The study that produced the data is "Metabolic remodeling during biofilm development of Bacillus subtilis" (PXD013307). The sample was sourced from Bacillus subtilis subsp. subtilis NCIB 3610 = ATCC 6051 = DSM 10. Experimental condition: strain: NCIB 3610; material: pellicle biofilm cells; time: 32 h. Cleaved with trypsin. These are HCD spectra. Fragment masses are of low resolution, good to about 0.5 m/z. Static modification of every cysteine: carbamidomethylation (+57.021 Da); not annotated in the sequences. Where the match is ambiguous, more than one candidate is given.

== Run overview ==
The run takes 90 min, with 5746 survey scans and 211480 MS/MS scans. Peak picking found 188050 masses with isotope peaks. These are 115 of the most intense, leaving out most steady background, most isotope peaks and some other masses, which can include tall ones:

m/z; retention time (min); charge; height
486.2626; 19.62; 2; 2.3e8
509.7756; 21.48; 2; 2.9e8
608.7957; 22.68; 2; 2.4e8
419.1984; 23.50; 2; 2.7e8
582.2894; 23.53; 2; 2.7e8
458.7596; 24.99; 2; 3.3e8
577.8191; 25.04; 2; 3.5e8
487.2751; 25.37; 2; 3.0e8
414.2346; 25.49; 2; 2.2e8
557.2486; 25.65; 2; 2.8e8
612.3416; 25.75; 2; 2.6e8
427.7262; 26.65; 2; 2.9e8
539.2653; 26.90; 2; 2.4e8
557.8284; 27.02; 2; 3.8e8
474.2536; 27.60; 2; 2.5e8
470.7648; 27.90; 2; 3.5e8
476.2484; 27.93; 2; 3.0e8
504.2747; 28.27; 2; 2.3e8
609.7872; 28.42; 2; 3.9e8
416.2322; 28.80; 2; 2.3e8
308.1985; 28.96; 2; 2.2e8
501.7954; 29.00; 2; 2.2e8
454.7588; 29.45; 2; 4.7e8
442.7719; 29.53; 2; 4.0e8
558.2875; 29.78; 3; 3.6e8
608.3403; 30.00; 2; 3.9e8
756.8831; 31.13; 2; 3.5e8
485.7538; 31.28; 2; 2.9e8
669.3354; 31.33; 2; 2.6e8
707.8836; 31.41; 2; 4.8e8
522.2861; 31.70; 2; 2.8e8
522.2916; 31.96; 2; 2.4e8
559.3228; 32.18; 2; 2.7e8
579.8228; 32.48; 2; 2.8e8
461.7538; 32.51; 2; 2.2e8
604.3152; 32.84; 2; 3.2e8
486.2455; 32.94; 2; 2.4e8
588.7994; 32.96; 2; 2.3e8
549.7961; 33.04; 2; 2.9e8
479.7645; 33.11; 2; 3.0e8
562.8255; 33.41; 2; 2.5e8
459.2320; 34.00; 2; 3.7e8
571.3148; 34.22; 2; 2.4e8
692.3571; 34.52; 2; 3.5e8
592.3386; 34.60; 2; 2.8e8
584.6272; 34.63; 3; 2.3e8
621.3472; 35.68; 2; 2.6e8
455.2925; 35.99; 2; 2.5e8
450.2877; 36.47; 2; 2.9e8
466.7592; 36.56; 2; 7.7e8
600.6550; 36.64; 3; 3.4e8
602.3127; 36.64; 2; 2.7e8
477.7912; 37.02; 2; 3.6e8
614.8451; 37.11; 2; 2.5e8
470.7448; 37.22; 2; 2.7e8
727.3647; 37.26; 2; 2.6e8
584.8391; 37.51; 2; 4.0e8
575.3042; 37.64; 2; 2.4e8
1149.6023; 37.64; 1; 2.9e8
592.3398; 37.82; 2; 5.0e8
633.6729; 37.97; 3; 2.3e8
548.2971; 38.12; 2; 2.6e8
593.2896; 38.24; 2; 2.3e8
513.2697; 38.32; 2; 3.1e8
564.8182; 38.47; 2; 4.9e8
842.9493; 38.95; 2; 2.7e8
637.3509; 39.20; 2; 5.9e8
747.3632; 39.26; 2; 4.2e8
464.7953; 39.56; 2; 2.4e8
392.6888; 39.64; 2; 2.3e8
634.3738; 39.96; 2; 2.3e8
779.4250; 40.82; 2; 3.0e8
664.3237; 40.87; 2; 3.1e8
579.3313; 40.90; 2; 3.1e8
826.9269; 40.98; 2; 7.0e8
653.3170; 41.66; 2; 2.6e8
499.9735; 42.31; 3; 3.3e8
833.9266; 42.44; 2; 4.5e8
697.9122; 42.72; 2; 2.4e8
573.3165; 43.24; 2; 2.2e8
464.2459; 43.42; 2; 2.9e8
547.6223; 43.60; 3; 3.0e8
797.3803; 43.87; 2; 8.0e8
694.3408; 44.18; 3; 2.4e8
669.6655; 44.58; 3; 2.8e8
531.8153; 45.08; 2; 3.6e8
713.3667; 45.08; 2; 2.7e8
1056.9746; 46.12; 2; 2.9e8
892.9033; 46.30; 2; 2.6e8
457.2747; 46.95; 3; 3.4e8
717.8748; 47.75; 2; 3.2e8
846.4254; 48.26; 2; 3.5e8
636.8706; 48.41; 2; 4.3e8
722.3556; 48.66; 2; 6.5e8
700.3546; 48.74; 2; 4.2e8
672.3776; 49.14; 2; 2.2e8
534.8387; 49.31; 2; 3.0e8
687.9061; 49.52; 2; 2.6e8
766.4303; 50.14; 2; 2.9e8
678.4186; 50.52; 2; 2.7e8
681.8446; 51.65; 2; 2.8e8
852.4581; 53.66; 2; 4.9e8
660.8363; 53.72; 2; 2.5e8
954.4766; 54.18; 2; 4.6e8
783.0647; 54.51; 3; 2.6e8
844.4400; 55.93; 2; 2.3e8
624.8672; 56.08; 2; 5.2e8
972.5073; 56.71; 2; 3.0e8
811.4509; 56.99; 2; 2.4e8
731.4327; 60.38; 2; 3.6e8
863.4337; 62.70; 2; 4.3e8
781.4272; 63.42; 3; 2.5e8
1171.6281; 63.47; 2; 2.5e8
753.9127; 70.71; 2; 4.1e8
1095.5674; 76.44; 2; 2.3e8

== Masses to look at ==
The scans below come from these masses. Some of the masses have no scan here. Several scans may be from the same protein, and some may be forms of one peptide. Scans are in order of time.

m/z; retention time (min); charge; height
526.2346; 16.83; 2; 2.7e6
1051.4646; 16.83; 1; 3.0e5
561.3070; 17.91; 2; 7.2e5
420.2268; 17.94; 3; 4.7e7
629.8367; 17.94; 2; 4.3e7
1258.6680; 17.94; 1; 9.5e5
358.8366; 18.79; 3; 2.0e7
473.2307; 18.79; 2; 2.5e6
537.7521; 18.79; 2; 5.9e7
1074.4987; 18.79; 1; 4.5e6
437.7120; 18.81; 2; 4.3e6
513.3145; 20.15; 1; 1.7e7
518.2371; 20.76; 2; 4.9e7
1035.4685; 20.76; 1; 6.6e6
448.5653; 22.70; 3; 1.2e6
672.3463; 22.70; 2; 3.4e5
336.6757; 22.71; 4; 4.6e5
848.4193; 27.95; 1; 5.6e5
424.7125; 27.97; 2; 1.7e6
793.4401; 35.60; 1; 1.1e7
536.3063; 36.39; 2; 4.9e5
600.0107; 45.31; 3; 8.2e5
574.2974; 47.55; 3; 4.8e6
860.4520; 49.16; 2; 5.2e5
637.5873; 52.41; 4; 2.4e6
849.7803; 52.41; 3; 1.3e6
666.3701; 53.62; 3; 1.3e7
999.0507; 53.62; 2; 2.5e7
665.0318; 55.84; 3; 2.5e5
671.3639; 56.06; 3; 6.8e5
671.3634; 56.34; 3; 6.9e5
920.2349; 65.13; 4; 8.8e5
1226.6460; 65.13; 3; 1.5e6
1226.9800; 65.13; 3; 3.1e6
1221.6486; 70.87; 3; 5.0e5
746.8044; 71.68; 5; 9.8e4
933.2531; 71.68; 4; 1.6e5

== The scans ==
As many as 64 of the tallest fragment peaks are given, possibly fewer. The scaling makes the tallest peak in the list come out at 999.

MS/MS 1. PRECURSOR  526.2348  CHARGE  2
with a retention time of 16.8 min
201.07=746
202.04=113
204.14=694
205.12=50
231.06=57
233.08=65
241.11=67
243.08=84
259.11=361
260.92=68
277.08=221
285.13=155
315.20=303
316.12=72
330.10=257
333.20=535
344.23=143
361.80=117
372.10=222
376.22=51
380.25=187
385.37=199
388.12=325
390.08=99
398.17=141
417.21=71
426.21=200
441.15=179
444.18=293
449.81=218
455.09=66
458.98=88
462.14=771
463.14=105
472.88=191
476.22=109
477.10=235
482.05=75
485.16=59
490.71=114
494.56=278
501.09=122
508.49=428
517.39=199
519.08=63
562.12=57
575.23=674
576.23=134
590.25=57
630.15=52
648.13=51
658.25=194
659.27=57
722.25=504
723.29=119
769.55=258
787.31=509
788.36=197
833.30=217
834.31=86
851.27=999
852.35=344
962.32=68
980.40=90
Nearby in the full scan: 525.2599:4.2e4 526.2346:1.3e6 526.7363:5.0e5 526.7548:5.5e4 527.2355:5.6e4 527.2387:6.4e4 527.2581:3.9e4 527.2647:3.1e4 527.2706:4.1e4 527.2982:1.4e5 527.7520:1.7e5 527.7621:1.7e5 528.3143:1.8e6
Fragment annotation: 851.27 (y7), 462.14 (y4), 201.07 (b2), 204.14 (y2), 575.23 (y5), 333.20 (y3), 722.25 (y6), 852.35 (y7 iso1), 444.18 (y4-18), 330.10 (b3), 477.10 (b4), 833.30 (y7-18), 426.21 (y7^2), 517.39 (precursor-18^2), 576.23 (y5 iso1), 723.29 (y6 iso1), 361.80 (y6^2), 490.71 (y8^2), 463.14 (y4 iso1), 980.40 (y8), 417.21 (y7-18^2), 962.32 (y8-18), 562.12 (a5), 590.25 (b5)
Ranked matches:
* AEEM[+15.9949]IEEGK	0.99

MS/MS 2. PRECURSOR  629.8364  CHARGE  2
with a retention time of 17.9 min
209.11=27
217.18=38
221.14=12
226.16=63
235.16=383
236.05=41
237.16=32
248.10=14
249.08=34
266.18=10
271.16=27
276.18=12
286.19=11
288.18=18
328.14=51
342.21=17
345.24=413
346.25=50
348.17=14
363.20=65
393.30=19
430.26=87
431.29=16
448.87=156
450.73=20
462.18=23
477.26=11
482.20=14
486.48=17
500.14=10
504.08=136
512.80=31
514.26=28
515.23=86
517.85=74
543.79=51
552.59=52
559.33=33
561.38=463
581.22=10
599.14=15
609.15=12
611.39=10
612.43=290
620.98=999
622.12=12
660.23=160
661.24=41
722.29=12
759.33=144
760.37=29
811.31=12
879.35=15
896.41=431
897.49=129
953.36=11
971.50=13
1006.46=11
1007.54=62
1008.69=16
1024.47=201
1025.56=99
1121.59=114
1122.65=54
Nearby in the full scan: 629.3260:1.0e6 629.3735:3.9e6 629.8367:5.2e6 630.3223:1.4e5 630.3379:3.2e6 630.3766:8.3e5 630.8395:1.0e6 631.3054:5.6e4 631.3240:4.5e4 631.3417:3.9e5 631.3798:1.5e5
Fragment annotation: 620.98 (precursor-18^2), 561.38 (y10^2), 896.41 (y8), 345.24 (b3-18), 235.16 (b2), 1024.47 (y9), 660.23 (y6), 448.87 (y8^2), 759.33 (y7), 897.49 (y8 iso1), 1121.59 (y10), 1025.56 (y9 iso1), 430.26 (y4), 363.20 (b3), 1007.54 (y9-17), 1122.65 (y10 iso1), 661.24 (y6 iso1), 217.18 (b2-18), 559.33 (y5), 512.80 (y9^2), 760.37 (y7 iso1), 1008.69 (y9-17 iso1), 431.29 (y4 iso1)
Ranked matches:
* HPQHVTEAALR	0.99

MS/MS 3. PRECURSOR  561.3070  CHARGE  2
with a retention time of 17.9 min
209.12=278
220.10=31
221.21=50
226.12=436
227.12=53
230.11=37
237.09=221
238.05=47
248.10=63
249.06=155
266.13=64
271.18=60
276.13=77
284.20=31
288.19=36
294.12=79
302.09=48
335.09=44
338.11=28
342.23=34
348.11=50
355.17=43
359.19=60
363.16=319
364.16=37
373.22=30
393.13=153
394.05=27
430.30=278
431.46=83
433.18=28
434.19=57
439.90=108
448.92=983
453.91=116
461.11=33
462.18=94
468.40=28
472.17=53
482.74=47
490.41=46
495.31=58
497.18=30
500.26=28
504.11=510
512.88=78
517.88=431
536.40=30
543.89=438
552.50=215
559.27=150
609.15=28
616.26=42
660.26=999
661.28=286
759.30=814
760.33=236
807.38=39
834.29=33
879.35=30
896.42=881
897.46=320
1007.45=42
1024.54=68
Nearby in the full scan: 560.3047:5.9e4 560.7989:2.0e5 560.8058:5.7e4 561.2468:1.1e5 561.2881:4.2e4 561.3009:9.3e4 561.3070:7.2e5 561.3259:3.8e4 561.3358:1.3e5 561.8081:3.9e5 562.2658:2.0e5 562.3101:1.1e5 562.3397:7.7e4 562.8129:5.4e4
Compared with scan 2, this peptide measures about 137.06 Da lighter. Shared peaks include scan 2's y4, y5, y6, y7, y8, y8^2, y9 and y9^2. Shifted by that mass: that scan's b3 to 226.12 (b2 here).
Fragment annotation: 660.26 (y6), 448.92 (y8^2), 896.42 (y8), 759.30 (y7), 226.12 (b2), 897.46 (y8 iso1), 363.16 (b3), 661.28 (y6 iso1), 209.12 (b2-17), 430.30 (y4), 760.33 (y7 iso1), 552.50 (precursor-18^2), 559.27 (y5), 439.90 (y8-18^2), 462.18 (b4), 431.46 (y4 iso1), 512.88 (y9^2), 1024.54 (y9), 359.19 (y3), 434.19 (a4), 335.09 (a3), 1007.45 (y9-17), 364.16 (b3 iso1), 288.19 (y2), 342.23 (y3-17), 834.29 (b8), 879.35 (y8-17)
Ranked matches:
* PQHVTEAALR	0.99

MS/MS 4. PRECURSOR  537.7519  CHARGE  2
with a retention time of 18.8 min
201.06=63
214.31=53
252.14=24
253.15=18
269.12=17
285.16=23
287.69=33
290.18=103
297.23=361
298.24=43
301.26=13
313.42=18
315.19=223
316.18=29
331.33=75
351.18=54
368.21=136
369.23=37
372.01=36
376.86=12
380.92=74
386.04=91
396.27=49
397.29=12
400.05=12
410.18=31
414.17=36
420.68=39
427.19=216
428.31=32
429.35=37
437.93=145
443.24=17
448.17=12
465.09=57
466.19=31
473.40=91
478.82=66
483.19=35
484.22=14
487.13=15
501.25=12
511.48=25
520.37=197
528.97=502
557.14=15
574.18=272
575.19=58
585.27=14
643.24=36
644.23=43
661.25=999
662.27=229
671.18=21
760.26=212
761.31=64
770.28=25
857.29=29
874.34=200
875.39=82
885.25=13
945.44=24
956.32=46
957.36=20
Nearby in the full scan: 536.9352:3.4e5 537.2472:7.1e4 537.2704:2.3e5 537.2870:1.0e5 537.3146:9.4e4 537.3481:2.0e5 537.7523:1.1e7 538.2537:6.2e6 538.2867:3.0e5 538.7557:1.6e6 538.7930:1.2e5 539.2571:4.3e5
Fragment annotation: 661.25 (y5), 528.97 (precursor-18^2), 297.23 (b3-18), 574.18 (y4), 662.27 (y5 iso1), 315.19 (b3), 427.19 (y3), 760.26 (y6), 874.34 (y7), 437.93 (y7^2), 290.18 (y2), 473.40 (y8^2), 875.39 (y7 iso1), 761.31 (y6 iso1), 201.06 (b2), 575.19 (y4 iso1), 396.27 (b4-18), 644.23 (y5-17), 643.24 (y5-18), 414.17 (b4), 483.19 (b5-18), 287.69 (y4^2), 428.31 (y3 iso1), 410.18 (y3-17), 857.29 (y7-17), 945.44 (y8), 397.29 (b4-18 iso1)
Ranked matches:
* EANVSFHDR	0.99

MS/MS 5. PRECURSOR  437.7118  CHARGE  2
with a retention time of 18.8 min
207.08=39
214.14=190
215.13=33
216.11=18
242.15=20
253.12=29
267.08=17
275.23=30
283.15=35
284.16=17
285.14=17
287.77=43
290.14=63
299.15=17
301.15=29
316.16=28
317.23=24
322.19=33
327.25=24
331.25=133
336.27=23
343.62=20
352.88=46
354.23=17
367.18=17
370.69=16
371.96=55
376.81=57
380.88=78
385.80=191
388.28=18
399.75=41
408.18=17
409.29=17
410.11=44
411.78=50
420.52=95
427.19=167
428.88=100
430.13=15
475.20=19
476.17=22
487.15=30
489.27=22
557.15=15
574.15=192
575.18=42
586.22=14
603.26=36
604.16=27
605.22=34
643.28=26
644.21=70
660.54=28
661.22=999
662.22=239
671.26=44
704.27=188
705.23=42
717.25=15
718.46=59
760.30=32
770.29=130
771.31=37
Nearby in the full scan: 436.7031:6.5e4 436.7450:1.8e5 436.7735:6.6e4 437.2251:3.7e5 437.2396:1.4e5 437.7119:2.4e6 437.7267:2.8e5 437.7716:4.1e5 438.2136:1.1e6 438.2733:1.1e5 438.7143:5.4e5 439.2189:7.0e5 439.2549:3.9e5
Against scan 4, the neutral mass is about 200.08 Da lighter. The two peak together, so the shorter may have broken off the longer in the ion source. Recurring here: scan 4's y2, y3, y4, y5 and y6. Shifted by that mass: scan 4's b4 to 214.14 (b2 here).
Fragment annotation: 661.22 (y5), 662.22 (y5 iso1), 574.15 (y4), 214.14 (b2), 427.19 (y3), 331.25 (y5^2), 428.88 (precursor-18^2), 290.14 (y2), 575.18 (y4 iso1), 283.15 (b3-18), 760.30 (y6), 301.15 (b3), 643.28 (y5-18)
Ranked matches:
* NVSFHDR	0.99

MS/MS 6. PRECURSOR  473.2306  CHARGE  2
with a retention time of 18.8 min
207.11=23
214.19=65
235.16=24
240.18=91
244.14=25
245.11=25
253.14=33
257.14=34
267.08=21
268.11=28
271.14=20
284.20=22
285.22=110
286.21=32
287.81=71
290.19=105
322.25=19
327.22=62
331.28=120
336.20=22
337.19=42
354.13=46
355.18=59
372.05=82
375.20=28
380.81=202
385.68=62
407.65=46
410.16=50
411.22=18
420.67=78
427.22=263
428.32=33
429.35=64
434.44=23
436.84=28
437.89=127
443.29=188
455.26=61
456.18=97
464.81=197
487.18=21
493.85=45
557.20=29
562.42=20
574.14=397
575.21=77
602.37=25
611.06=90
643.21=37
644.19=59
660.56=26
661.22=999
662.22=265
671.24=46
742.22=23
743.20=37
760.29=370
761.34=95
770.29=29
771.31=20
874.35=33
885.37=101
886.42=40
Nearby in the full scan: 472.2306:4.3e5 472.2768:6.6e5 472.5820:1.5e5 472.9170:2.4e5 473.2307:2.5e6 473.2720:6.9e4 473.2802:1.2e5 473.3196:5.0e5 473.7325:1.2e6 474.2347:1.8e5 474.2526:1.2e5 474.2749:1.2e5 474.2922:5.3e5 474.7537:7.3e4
Compared with scan 5, this peptide measures about 71.04 Da heavier. The two peak together, so the shorter may have broken off the longer in the ion source. Shared peaks include that scan's y2, y3, y4, y5, y5^2 and y6. Moved by the same mass: that scan's b2 to 285.22 (b3 here), b3 to 372.05 (b4 here).
Fragment annotation: 661.22 (y5), 574.14 (y4), 760.29 (y6), 662.22 (y5 iso1), 427.22 (y3), 380.81 (y6^2), 437.89 (y7^2), 331.28 (y5^2), 285.22 (b3), 290.19 (y2), 761.34 (y6 iso1), 372.05 (b4), 575.21 (y4 iso1), 355.18 (b4-17), 644.19 (y5-17), 410.16 (y3-17), 354.13 (b4-18), 643.21 (y5-18), 257.14 (a3), 428.32 (y3 iso1), 874.35 (y7), 557.20 (y4-17), 268.11 (b3-17), 742.22 (y6-18), 267.08 (b3-18), 411.22 (y3-17 iso1)
Ranked matches:
* ANVSFHDR	0.99

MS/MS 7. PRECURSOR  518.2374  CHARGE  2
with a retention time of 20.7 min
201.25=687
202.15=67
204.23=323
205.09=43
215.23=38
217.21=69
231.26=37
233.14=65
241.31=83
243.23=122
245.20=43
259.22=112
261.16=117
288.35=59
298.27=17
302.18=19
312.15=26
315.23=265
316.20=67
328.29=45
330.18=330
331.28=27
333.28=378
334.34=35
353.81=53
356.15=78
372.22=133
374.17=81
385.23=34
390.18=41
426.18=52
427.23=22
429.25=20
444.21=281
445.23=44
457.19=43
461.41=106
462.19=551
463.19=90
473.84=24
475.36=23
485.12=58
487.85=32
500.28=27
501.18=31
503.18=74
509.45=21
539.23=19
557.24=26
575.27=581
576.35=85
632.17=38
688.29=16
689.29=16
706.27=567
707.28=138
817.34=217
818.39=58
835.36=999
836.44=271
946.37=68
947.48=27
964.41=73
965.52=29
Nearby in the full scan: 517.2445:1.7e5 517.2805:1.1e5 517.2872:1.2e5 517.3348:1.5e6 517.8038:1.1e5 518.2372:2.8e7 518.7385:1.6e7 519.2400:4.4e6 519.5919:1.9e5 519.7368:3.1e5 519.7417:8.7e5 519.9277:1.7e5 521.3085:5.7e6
Relative to scan 1, this peptide measures about 15.99 Da lighter. Recurring here: scan 1's b2, b3, y2, y3, y4 and y5. Moved by the same mass, divided by the ion's charge: that scan's b4 to 461.41, y6 to 706.27, y6^2 to 353.81, y7 to 835.36, y8 to 964.41.
Fragment annotation: 835.36 (y7), 201.25 (b2), 575.27 (y5), 706.27 (y6), 462.19 (y4), 333.28 (y3), 330.18 (b3), 204.23 (y2), 444.21 (y4-18), 836.44 (y7 iso1), 315.23 (y3-18), 817.34 (y7-18), 707.28 (y6 iso1), 461.41 (b4), 463.19 (y4 iso1), 576.35 (y5 iso1), 964.41 (y8), 946.37 (y8-18), 353.81 (y6^2), 965.52 (y8 iso1), 312.15 (b3-18), 302.18 (a3), 688.29 (y6-18)
Ranked matches:
* AEEMIEEGK	0.99

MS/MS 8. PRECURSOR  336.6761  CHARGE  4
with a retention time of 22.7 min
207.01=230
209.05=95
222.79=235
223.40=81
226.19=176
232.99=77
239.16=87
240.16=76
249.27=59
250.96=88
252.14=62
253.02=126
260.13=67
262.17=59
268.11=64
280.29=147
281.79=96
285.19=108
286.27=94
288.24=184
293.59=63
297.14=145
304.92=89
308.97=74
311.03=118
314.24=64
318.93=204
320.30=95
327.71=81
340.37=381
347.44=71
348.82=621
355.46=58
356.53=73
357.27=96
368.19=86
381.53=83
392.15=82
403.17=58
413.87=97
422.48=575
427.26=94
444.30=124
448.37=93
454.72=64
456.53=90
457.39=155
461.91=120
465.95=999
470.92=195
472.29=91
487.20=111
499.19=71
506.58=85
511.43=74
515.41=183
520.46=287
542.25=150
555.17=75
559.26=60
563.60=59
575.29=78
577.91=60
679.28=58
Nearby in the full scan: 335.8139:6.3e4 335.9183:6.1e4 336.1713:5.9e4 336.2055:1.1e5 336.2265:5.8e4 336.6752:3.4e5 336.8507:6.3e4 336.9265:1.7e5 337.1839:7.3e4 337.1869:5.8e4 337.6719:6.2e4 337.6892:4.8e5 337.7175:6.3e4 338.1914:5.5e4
Fragment annotation: 465.95 (y7^2), 348.82 (y5^2), 422.48 (y6^2), 288.24 (y2), 515.41 (y8^2), 297.14 (b3-18), 444.30 (y3), 559.26 (y4)
Ranked matches:
* EANVSFHDRLR	0.99

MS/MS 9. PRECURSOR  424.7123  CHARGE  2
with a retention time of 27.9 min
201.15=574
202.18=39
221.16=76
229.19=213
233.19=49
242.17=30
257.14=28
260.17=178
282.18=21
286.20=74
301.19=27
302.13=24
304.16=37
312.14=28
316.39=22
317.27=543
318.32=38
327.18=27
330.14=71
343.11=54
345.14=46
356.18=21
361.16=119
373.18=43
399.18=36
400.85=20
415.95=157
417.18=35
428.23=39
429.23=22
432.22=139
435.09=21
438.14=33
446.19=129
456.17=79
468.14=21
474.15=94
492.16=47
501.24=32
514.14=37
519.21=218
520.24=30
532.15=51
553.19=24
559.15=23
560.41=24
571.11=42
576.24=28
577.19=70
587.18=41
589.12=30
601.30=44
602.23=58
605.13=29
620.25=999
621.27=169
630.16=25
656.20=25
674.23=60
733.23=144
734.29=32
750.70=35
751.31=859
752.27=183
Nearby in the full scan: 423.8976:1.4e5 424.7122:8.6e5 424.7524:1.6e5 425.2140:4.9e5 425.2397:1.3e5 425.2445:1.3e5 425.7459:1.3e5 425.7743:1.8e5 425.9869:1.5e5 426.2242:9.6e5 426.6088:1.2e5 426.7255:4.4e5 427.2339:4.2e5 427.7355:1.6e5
Fragment annotation: 620.25 (y6), 751.31 (y7), 201.15 (a2), 317.27 (y3), 519.21 (y5), 229.19 (b2), 752.27 (y7 iso1), 260.17 (y2), 621.27 (y6 iso1), 415.95 (precursor-18^2), 733.23 (y7-18), 432.22 (y4), 330.14 (b3), 532.15 (b5), 514.14 (b5-18), 399.18 (b4-18), 501.24 (y5-18), 242.17 (y2-18), 520.24 (y5 iso1), 589.12 (b6), 312.14 (b3-18)
Ranked matches:
* PMTSDGLK	0.99

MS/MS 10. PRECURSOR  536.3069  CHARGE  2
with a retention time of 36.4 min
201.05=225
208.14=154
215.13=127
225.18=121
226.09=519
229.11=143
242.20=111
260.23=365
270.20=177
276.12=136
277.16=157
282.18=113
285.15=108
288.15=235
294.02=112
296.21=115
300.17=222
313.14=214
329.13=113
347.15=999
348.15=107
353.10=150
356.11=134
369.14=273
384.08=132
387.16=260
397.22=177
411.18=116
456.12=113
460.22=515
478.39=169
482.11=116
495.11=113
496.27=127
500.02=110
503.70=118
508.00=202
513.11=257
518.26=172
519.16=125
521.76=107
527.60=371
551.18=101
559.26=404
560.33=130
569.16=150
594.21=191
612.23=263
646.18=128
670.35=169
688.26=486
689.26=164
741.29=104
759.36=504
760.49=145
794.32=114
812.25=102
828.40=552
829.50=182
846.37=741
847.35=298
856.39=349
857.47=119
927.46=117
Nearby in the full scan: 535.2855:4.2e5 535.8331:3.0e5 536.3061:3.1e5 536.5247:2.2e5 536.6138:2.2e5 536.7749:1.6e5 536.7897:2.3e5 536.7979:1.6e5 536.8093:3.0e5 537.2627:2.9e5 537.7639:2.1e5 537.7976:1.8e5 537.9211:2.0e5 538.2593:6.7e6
Fragment annotation: 347.15 (y3), 846.37 (y8), 226.09 (b3), 460.22 (y4), 759.36 (y7), 688.26 (y6), 559.26 (y5), 527.60 (precursor-18^2), 260.23 (y2), 847.35 (y8 iso1), 612.23 (b7), 513.11 (b6), 313.14 (b4), 594.21 (b7-18), 670.35 (y6-18), 689.26 (y6 iso1), 760.49 (y7 iso1), 384.08 (b5), 560.33 (y5 iso1), 927.46 (y9-18), 794.32 (b9-18), 329.13 (y3-18), 495.11 (b6-18), 285.15 (a4), 812.25 (b9)
Ranked matches:
* GS[-18.0106]VSAEVISLK	0.75
* GSVS[-18.0106]AEVISLK	0.10
* something unlisted	0.15

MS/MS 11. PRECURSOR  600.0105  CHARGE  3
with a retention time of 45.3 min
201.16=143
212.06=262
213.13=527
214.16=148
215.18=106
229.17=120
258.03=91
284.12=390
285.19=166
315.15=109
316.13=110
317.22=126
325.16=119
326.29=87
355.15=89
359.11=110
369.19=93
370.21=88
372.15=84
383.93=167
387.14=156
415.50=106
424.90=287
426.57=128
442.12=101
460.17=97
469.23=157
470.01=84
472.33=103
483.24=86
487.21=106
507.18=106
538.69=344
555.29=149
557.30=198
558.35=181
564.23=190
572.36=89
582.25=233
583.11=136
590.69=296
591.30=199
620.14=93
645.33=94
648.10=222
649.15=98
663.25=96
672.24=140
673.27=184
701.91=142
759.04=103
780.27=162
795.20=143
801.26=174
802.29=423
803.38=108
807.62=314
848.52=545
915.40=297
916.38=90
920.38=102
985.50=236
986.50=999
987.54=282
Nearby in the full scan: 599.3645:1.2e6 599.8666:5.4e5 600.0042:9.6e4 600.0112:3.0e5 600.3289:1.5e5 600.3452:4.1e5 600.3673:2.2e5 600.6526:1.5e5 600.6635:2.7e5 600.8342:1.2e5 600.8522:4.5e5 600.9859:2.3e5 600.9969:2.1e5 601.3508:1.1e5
Fragment annotation: 848.52 (y8), 538.69 (y15^3), 807.62 (y15^2), 424.90 (y8^2), 701.91 (y13^2), 317.22 (y3), 759.04 (y14^2), 645.33 (y12^2), 620.14 (y6)
Ranked matches:
* IAPNITVKIPMTSDGLK	0.90

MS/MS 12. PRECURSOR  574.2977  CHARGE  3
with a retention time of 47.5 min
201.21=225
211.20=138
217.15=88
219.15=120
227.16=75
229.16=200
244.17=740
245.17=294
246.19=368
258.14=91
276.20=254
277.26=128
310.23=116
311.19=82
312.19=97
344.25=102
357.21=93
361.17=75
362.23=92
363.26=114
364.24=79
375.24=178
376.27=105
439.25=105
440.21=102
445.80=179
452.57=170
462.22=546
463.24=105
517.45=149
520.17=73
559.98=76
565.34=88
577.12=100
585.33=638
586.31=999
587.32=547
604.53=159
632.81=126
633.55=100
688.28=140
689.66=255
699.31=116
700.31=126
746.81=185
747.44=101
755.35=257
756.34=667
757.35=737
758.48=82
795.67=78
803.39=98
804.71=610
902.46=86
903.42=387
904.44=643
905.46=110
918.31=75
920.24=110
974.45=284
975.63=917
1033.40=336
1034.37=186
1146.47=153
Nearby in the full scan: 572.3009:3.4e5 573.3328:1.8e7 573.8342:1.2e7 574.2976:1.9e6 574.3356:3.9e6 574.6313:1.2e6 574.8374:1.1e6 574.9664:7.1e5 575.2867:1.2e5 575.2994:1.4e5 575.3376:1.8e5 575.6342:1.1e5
Fragment annotation: no ion series assigned
Ranked matches: no reliable match

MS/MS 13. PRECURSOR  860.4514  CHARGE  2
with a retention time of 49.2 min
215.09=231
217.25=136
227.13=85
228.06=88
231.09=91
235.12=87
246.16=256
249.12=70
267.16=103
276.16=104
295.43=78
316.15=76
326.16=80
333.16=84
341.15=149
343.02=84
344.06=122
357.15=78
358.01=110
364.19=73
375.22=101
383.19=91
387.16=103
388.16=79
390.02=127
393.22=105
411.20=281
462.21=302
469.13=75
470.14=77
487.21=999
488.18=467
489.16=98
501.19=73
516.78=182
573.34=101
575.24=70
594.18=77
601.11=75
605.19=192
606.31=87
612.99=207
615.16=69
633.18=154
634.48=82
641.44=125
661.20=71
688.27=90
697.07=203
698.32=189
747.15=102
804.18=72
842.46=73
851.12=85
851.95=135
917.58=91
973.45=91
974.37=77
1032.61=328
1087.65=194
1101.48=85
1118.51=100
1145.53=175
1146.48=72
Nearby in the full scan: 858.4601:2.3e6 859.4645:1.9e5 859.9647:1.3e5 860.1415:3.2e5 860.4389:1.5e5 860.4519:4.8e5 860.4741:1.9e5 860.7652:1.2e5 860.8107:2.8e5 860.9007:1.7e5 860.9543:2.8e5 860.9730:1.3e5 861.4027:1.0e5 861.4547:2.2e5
Fragment annotation: 487.21 (y9^2), 1032.61 (b10), 462.21 (y4), 411.20 (a4), 246.16 (y2), 612.99 (y11^2), 1087.65 (y10), 605.19 (a6), 1145.53 (b11), 633.18 (b6), 641.44 (y12^2), 375.22 (y3), 973.45 (y9), 688.27 (y6), 228.06 (y2-18), 326.16 (b3), 357.15 (y3-18), 1146.48 (b11 iso1), 575.24 (y5), 615.16 (b6-18)
Ranked matches:
* LD[-18.0106]DIGHNGLDLISEVK	0.45
* LDD[-18.0106]IGHNGLDLISEVK	0.45
* something unlisted	0.10

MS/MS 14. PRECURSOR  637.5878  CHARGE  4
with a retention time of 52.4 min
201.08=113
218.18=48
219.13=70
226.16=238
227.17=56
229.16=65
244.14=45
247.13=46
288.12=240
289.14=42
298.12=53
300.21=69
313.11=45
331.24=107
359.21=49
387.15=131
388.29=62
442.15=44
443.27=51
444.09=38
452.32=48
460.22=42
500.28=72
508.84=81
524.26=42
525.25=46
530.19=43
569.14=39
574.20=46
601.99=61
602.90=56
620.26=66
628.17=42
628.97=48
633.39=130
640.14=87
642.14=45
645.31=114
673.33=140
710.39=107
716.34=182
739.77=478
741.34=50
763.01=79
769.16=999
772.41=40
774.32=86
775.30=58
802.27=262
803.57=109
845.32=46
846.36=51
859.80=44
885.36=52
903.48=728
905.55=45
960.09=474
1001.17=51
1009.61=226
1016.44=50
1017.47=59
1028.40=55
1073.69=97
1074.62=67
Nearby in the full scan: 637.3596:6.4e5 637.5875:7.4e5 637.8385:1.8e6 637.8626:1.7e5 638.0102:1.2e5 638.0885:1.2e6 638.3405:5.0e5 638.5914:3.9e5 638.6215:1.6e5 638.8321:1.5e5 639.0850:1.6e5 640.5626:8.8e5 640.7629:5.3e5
Fragment annotation: 769.16 (y21^3), 903.48 (y8), 739.77 (y20^3 or b21^3), 226.16 (b3-18), 716.34 (y19^3), 673.33 (y18^3), 633.39 (precursor-18^4), 645.31 (y6), 201.08 (y2-17), 710.39 (y19-18^3 or y19-17^3), 331.24 (y3 or b4), 1073.69 (y19^2), 640.14 (y17^3), 774.32 (y7), 508.84 (y9^2), 1016.44 (y9), 218.18 (y2), 244.14 (b3), 460.22 (y4)
Ranked matches:
* GSVSAEVISLKAEEMIEEGKELAK	0.99

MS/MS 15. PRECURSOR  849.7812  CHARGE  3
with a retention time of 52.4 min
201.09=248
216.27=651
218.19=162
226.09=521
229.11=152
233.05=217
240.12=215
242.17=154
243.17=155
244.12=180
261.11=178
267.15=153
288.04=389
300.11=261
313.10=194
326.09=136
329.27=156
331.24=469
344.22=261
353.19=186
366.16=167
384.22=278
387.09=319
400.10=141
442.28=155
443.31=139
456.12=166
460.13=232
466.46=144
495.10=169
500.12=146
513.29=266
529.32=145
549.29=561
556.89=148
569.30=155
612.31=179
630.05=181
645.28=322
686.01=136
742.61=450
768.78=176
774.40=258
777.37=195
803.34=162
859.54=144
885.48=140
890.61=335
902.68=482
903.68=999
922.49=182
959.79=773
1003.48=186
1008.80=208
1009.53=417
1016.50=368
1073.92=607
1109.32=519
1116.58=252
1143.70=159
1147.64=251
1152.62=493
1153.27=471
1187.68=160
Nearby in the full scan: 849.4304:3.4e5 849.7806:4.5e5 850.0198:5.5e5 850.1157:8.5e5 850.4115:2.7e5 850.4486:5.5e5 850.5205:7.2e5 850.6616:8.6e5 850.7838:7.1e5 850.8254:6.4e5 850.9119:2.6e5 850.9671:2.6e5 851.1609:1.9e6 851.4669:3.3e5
Same neutral mass as scan 14, in a different charge state and at about the same time. Recurring here: scan 14's b3, y2, y4, y6, y7, y8, y9 and y19^2.
Fragment annotation: 903.68 (y8), 959.79 (y17^2), 216.27 (a3), 1073.92 (y19^2), 226.09 (b3-18), 1109.32 (y20^2 or b21^2), 1152.62 (y21^2), 331.24 (y3), 1009.53 (y18^2), 1016.50 (y9), 645.28 (y6), 384.22 (b5-18), 513.29 (b6-18), 774.40 (y7), 1147.64 (y10), 201.09 (y2-17), 460.13 (y4), 313.10 (b4-18 or y3-18), 244.12 (b3), 612.31 (b7-18), 803.34 (y14^2), 218.19 (y2), 442.28 (y4-18), 859.54 (y15^2), 885.48 (y8-18)
Ranked matches:
* GSVSAEVISLKAEEMIEEGKELAK	0.99

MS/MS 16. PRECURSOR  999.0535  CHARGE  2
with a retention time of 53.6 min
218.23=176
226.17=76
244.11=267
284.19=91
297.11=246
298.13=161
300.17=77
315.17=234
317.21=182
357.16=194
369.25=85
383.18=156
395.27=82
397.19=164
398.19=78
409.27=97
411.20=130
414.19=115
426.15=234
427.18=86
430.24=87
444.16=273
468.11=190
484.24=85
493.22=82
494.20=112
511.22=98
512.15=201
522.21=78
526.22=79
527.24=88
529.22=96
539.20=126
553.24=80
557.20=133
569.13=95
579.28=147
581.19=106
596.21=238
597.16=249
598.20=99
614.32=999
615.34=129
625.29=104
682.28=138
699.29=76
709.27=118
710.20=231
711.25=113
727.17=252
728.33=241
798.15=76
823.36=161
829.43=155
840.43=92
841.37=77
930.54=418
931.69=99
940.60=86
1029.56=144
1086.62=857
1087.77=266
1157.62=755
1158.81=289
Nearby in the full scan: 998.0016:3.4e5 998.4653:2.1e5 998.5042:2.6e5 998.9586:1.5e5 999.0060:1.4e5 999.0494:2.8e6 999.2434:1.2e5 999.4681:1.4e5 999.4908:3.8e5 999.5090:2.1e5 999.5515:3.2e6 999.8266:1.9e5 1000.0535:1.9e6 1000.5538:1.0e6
Fragment annotation: 614.32 (b6 or y6), 1086.62 (y11), 1157.62 (y12), 930.54 (y9), 1158.81 (y12 iso1), 444.16 (b4), 1087.77 (y11 iso1), 597.16 (b6-17), 297.11 (b3-18), 596.21 (b6-18), 426.15 (b4-18), 315.17 (b3), 317.21 (y3), 218.23 (y2), 823.36 (b8-17), 829.43 (y8), 579.28 (y12^2), 1029.56 (y10), 557.20 (b5), 539.20 (b5-18), 709.27 (b7-18), 931.69 (y9 iso1), 598.20 (b6-17 iso1), 529.22 (a5), 840.43 (b8), 430.24 (y4), 300.17 (y3-17), 699.29 (a7)
Ranked matches:
* EANELGILAGVTTNPSLVAK	0.99

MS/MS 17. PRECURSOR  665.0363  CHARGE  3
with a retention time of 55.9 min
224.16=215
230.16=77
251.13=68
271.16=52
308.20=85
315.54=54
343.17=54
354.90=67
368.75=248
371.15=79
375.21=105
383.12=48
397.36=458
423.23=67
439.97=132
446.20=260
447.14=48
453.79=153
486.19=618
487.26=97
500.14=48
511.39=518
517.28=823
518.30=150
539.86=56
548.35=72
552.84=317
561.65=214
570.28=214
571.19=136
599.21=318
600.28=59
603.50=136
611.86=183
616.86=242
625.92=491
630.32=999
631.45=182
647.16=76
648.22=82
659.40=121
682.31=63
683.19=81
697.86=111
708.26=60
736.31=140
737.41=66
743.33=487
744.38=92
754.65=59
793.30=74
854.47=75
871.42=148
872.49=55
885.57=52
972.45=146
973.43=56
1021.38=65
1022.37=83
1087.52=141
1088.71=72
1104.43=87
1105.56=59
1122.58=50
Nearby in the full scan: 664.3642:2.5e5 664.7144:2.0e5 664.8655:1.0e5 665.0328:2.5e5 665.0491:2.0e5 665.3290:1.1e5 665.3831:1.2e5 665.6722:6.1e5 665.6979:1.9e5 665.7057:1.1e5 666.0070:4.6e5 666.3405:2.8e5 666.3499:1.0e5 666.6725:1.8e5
Fragment annotation: 630.32 (y6), 517.28 (y5), 486.19 (b4), 511.39 (b9^2), 625.92 (b11^2), 743.33 (y7), 397.36 (b7^2), 599.21 (b5), 552.84 (b10-18^2), 446.20 (y4), 368.75 (b6^2), 561.65 (b10^2), 631.45 (y6 iso1), 453.79 (b8^2), 518.30 (y5 iso1), 871.42 (y8), 972.45 (y9), 1087.52 (y10), 736.31 (b6), 697.86 (y13^2), 375.21 (y3), 487.26 (b4 iso1), 744.38 (y7 iso1), 371.15 (b3-18), 854.47 (y8-17), 793.30 (b7), 1088.71 (y10 iso1), 737.41 (b6 iso1), 1021.38 (b9), 682.31 (b12^2), 754.65 (y14^2), 600.28 (b5 iso1), 973.43 (y9 iso1), 872.49 (y8 iso1), 271.16 (y2-17), 1122.58 (b10), 447.14 (y4 iso1), 500.14 (y5-17)
Ranked matches:
* QIFD[-18.0106]IHGLDTQIIAASIR	0.75
* something unlisted	0.25

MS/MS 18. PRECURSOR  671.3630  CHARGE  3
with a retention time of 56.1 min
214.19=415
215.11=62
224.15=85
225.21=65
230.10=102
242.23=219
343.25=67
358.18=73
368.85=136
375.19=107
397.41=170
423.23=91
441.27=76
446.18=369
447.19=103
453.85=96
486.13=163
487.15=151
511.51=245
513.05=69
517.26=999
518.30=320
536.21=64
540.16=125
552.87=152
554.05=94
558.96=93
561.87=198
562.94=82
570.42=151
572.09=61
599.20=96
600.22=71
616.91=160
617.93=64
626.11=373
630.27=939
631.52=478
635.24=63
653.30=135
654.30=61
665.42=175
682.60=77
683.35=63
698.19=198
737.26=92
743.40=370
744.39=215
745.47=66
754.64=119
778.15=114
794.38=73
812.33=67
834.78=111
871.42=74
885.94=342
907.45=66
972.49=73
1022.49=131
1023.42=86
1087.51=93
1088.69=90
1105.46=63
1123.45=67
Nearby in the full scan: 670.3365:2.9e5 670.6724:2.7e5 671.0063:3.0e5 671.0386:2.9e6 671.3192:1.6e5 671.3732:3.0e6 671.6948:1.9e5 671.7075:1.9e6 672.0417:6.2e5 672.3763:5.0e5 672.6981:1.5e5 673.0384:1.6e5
Fragment annotation: 517.26 (y5), 630.27 (y6), 214.19 (a2), 743.40 (y7), 446.18 (y4), 885.94 (y16^2), 518.30 (y5 iso1), 744.39 (y7 iso1), 561.87 (b10-18^2), 698.19 (y13^2), 665.42 (precursor-18^3), 486.13 (b4-18), 375.19 (y3), 447.19 (y4 iso1), 599.20 (b5-18), 737.26 (b6-17), 358.18 (y3-17), 794.38 (b7-17), 812.33 (y15^2), 1123.45 (b10-17), 907.45 (b8-17), 635.24 (b11^2)
Ranked matches:
* QIFDIHGLDTQ[+0.9840]IIAASIR	0.60
* something unlisted	0.40

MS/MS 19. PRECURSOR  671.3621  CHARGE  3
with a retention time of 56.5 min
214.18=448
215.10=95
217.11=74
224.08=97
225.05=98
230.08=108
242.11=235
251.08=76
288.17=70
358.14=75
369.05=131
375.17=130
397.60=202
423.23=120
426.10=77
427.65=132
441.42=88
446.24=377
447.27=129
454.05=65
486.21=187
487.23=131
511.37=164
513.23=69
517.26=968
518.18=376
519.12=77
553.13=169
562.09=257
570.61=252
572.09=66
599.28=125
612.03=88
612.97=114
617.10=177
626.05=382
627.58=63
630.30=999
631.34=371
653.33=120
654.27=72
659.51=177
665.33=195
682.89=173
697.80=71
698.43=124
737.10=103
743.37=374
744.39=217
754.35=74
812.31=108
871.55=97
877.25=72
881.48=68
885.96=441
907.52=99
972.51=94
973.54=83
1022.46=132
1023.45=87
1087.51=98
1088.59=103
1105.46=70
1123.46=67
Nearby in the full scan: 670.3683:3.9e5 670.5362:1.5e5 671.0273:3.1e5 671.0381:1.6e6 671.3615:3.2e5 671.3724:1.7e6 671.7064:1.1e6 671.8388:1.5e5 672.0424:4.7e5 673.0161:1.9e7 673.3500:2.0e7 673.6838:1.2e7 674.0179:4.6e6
Fragment annotation: 630.30 (y6), 517.26 (y5), 214.18 (a2), 885.96 (y16^2), 446.24 (y4), 518.18 (y5 iso1), 743.37 (y7), 631.34 (y6 iso1), 570.61 (b10^2), 242.11 (b2), 744.39 (y7 iso1), 665.33 (precursor-18^3), 486.21 (b4-18), 682.89 (b12-18^2), 511.37 (b9-18^2), 1022.46 (b9-17), 375.17 (y3), 447.27 (y4 iso1), 599.28 (b5-18), 698.43 (y13^2), 812.31 (y15^2), 1088.59 (y10), 225.05 (b2-17), 224.08 (b2-18), 1023.45 (b9-17 iso1), 358.14 (y3-17), 754.35 (b6), 288.17 (y2), 1123.46 (b10-17)
Ranked matches:
* QIFDIHGLDTQ[+0.9840]IIAASIR	0.80
* something unlisted	0.20

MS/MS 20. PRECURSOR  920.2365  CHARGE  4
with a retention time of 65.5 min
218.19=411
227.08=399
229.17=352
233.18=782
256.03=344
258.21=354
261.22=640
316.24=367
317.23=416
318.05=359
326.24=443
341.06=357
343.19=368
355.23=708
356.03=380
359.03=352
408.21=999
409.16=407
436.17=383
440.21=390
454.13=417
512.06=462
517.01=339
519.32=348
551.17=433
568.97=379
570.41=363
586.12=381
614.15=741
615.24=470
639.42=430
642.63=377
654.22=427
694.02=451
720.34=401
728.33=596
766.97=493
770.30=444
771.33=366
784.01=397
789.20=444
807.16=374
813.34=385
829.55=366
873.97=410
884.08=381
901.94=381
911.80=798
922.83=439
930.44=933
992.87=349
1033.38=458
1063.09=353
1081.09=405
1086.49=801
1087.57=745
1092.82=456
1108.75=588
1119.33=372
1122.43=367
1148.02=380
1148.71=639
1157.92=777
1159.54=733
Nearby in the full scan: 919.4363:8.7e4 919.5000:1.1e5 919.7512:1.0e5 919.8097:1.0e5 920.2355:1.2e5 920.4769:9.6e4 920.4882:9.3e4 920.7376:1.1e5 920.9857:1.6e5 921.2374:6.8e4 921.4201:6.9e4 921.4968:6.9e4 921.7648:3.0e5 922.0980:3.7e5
Compared with scan 16, this peptide measures about 1680.82 Da heavier. The peaks in common include scan 16's y2, y3, y8, y9 and y11.
Fragment annotation: 408.21 (b3), 930.44 (y9), 1086.49 (y11), 233.18 (a2), 614.15 (y6), 728.33 (y7), 654.22 (b5), 317.23 (y3), 218.19 (y2), 1148.02 (b20^2), 1119.33 (b19^2), 829.55 (y8), 1063.09 (b18^2)
Ranked matches:
* M[+15.9949]LFFVDTANIDEIREANELGILAGVTTNPSLVAK	0.90

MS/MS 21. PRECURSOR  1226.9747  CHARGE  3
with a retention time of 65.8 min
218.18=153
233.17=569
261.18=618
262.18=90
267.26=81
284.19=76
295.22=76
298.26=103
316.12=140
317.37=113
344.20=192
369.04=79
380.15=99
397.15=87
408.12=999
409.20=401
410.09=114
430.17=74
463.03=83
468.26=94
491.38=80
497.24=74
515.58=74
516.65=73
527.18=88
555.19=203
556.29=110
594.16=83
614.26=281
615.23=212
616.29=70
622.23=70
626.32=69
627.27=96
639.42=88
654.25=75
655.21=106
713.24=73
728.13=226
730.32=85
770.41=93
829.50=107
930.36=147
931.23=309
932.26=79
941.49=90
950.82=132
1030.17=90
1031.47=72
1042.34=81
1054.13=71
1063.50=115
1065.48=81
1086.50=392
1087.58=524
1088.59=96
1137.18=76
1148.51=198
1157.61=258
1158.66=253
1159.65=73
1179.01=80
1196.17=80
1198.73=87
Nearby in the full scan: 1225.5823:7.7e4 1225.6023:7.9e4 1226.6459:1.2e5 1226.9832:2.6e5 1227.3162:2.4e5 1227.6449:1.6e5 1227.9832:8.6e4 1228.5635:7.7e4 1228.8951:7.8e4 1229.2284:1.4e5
Against scan 20, this peptide measures about 0.99 Da heavier. The peaks in common include that scan's b20^2, y2, y3, y6, y7, y8, y9 and y11.
Fragment annotation: 408.12 (b3), 261.18 (b2), 233.17 (a2), 1086.50 (y11), 614.26 (y6), 1157.61 (y12), 728.13 (y7), 555.19 (b4), 1148.51 (b20^2), 218.18 (y2), 930.36 (y9), 1063.50 (b18^2), 317.37 (y3), 829.50 (y8), 380.15 (a3), 941.49 (b8 or b16^2), 527.18 (a4), 1198.73 (y23^2), 1042.34 (y30^3), 1196.17 (b21-18^2), 654.25 (b5), 430.17 (y4), 515.58 (y10^2), 626.32 (a5)
Ranked matches:
* M[+15.9949]LFFVDTANIDEIREAN[+0.9840]ELGILAGVTTNPSLVAK	0.65
* M[+15.9949]LFFVDTAN[+0.9840]IDEIREANELGILAGVTTNPSLVAK	0.15
* something unlisted	0.20

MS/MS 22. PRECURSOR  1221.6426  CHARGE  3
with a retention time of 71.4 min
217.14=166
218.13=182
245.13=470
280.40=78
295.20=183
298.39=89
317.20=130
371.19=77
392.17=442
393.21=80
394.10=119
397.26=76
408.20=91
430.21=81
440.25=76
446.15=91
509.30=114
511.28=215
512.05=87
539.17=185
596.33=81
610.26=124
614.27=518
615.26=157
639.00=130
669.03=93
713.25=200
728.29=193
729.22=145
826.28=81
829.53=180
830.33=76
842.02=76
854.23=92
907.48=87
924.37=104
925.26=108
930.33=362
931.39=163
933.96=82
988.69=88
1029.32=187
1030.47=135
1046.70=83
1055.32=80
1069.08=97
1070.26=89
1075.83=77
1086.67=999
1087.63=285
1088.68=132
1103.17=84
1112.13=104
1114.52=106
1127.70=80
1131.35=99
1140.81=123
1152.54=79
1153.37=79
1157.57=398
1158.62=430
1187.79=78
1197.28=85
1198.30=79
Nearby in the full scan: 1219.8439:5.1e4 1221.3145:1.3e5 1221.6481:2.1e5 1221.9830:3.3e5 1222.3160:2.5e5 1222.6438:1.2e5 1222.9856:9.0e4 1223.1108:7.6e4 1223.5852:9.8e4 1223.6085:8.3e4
Fragment annotation: 1086.67 (y11), 614.27 (y6), 245.13 (b2), 392.17 (b3), 1157.57 (y12), 930.33 (y9), 1087.63 (y11 iso1), 728.29 (y7), 1029.32 (y10), 539.17 (b4), 218.13 (y2), 829.53 (y8), 217.14 (a2), 931.39 (y9 iso1), 615.26 (y6 iso1), 1030.47 (y10 iso1), 317.20 (y3), 610.26 (a5), 925.26 (b8), 1112.13 (b19^2), 854.23 (b7), 1197.28 (b21^2), 1103.17 (b19-18^2), 933.96 (b16^2), 596.33 (y6-18), 430.21 (y4), 1055.32 (b18^2), 393.21 (b3 iso1), 1153.37 (b10), 842.02 (y17^2)
Ranked matches:
* MLFFVDTAN[+0.9840]IDEIREANELGILAGVTTNPSLVAK	0.30
* MLFFVDTANIDEIREAN[+0.9840]ELGILAGVTTNPSLVAK	0.25
* MLFFVDTANIDEIR[+0.9840]EANELGILAGVTTNPSLVAK	0.20
* MLFFVDTANIDEIREANELGILAGVTTNPSLVAK picked at isotope +1	0.10
* something unlisted	0.15

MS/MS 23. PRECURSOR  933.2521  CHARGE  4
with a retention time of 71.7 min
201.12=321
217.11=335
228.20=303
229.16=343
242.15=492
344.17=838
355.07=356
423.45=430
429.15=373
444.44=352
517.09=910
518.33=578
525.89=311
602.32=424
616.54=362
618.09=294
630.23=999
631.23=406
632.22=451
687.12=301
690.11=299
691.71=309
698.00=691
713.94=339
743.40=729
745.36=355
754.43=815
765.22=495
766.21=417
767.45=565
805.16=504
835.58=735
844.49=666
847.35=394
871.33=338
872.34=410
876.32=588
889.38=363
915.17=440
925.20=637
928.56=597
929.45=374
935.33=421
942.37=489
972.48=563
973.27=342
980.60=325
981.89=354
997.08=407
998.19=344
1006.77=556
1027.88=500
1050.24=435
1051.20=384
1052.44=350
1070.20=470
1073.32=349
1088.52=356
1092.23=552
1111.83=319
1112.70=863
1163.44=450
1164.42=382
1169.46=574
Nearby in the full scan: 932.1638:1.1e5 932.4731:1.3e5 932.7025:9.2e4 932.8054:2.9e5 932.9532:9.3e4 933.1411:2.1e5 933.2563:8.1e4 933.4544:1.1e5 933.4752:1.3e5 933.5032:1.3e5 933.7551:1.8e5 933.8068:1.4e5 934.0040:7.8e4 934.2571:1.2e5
Fragment annotation: 630.23 (y6), 517.09 (y5), 743.40 (y7), 972.48 (y9), 765.22 (b7), 1070.20 (y19^2), 1163.44 (b11), 935.33 (b9), 631.23 (y6 iso1), 1164.42 (b11 iso1), 871.33 (y8), 525.89 (b10^2)
Ranked matches:
* LDDIGHNGLDLISEVKQIFDIHGLDTQIIAASIR	0.99

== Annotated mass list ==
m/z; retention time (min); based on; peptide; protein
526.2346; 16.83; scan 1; AEEM[+15.9949]IEEGK; tal
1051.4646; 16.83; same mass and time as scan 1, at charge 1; AEEM[+15.9949]IEEGK; tal
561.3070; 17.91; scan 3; PQHVTEAALR; tal
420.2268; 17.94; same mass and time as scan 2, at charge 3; HPQHVTEAALR; tal
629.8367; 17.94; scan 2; HPQHVTEAALR; tal
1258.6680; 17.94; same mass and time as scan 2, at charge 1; HPQHVTEAALR; tal
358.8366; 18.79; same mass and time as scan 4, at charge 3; EANVSFHDR; tal
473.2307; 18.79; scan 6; ANVSFHDR; tal
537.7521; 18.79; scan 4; EANVSFHDR; tal
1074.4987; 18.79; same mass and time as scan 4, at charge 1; EANVSFHDR; tal
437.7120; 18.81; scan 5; NVSFHDR; tal
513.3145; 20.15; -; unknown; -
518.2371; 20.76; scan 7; AEEMIEEGK; tal
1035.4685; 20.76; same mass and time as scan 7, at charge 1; AEEMIEEGK; tal
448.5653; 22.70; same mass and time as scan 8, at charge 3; EANVSFHDRLR; tal
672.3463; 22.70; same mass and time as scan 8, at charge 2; EANVSFHDRLR; tal
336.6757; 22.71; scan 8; EANVSFHDRLR; tal
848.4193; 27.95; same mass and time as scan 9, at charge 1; PMTSDGLK; tal
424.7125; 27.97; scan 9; PMTSDGLK; tal
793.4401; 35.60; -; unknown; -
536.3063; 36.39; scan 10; GS[-18.0106]VSAEVISLK (site uncertain); tal
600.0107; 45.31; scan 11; IAPNITVKIPMTSDGLK; tal
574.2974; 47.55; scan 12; unknown; -
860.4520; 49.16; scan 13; LD[-18.0106]DIGHNGLDLISEVK (site uncertain); tal
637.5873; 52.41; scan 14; GSVSAEVISLKAEEMIEEGKELAK; tal
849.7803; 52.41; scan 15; GSVSAEVISLKAEEMIEEGKELAK; tal
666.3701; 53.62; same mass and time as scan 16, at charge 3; EANELGILAGVTTNPSLVAK; tal
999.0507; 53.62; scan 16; EANELGILAGVTTNPSLVAK; tal
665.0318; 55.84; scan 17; QIFD[-18.0106]IHGLDTQIIAASIR (uncertain); tal, if the peptide is right
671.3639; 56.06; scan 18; QIFDIHGLDTQ[+0.9840]IIAASIR (uncertain); tal, if the peptide is right
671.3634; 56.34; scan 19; QIFDIHGLDTQ[+0.9840]IIAASIR (uncertain); tal, if the peptide is right
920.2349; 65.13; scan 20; M[+15.9949]LFFVDTANIDEIREANELGILAGVTTNPSLVAK; tal
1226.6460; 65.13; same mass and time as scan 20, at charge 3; M[+15.9949]LFFVDTANIDEIREANELGILAGVTTNPSLVAK; tal
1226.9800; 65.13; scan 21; M[+15.9949]LFFVDTANIDEIREAN[+0.9840]ELGILAGVTTNPSLVAK (uncertain); tal, if the peptide is right
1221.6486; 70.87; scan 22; MLFFVDTAN[+0.9840]IDEIREANELGILAGVTTNPSLVAK (modification uncertain); tal
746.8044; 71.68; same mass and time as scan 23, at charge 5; LDDIGHNGLDLISEVKQIFDIHGLDTQIIAASIR; tal
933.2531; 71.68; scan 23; LDDIGHNGLDLISEVKQIFDIHGLDTQIIAASIR; tal

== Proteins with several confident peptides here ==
- Scans 1, 2, 3, 4, 5, 6, 7, 8, 9, 10, 11, 13, 14, 15, 16, 20, 22 and 23: 15 peptides of Transaldolase (tal, P19669). These scans cover residues 1-45, 53-93 and 134-178 of its 212 residues. Scans 17, 18, 19 and 21 may belong here too.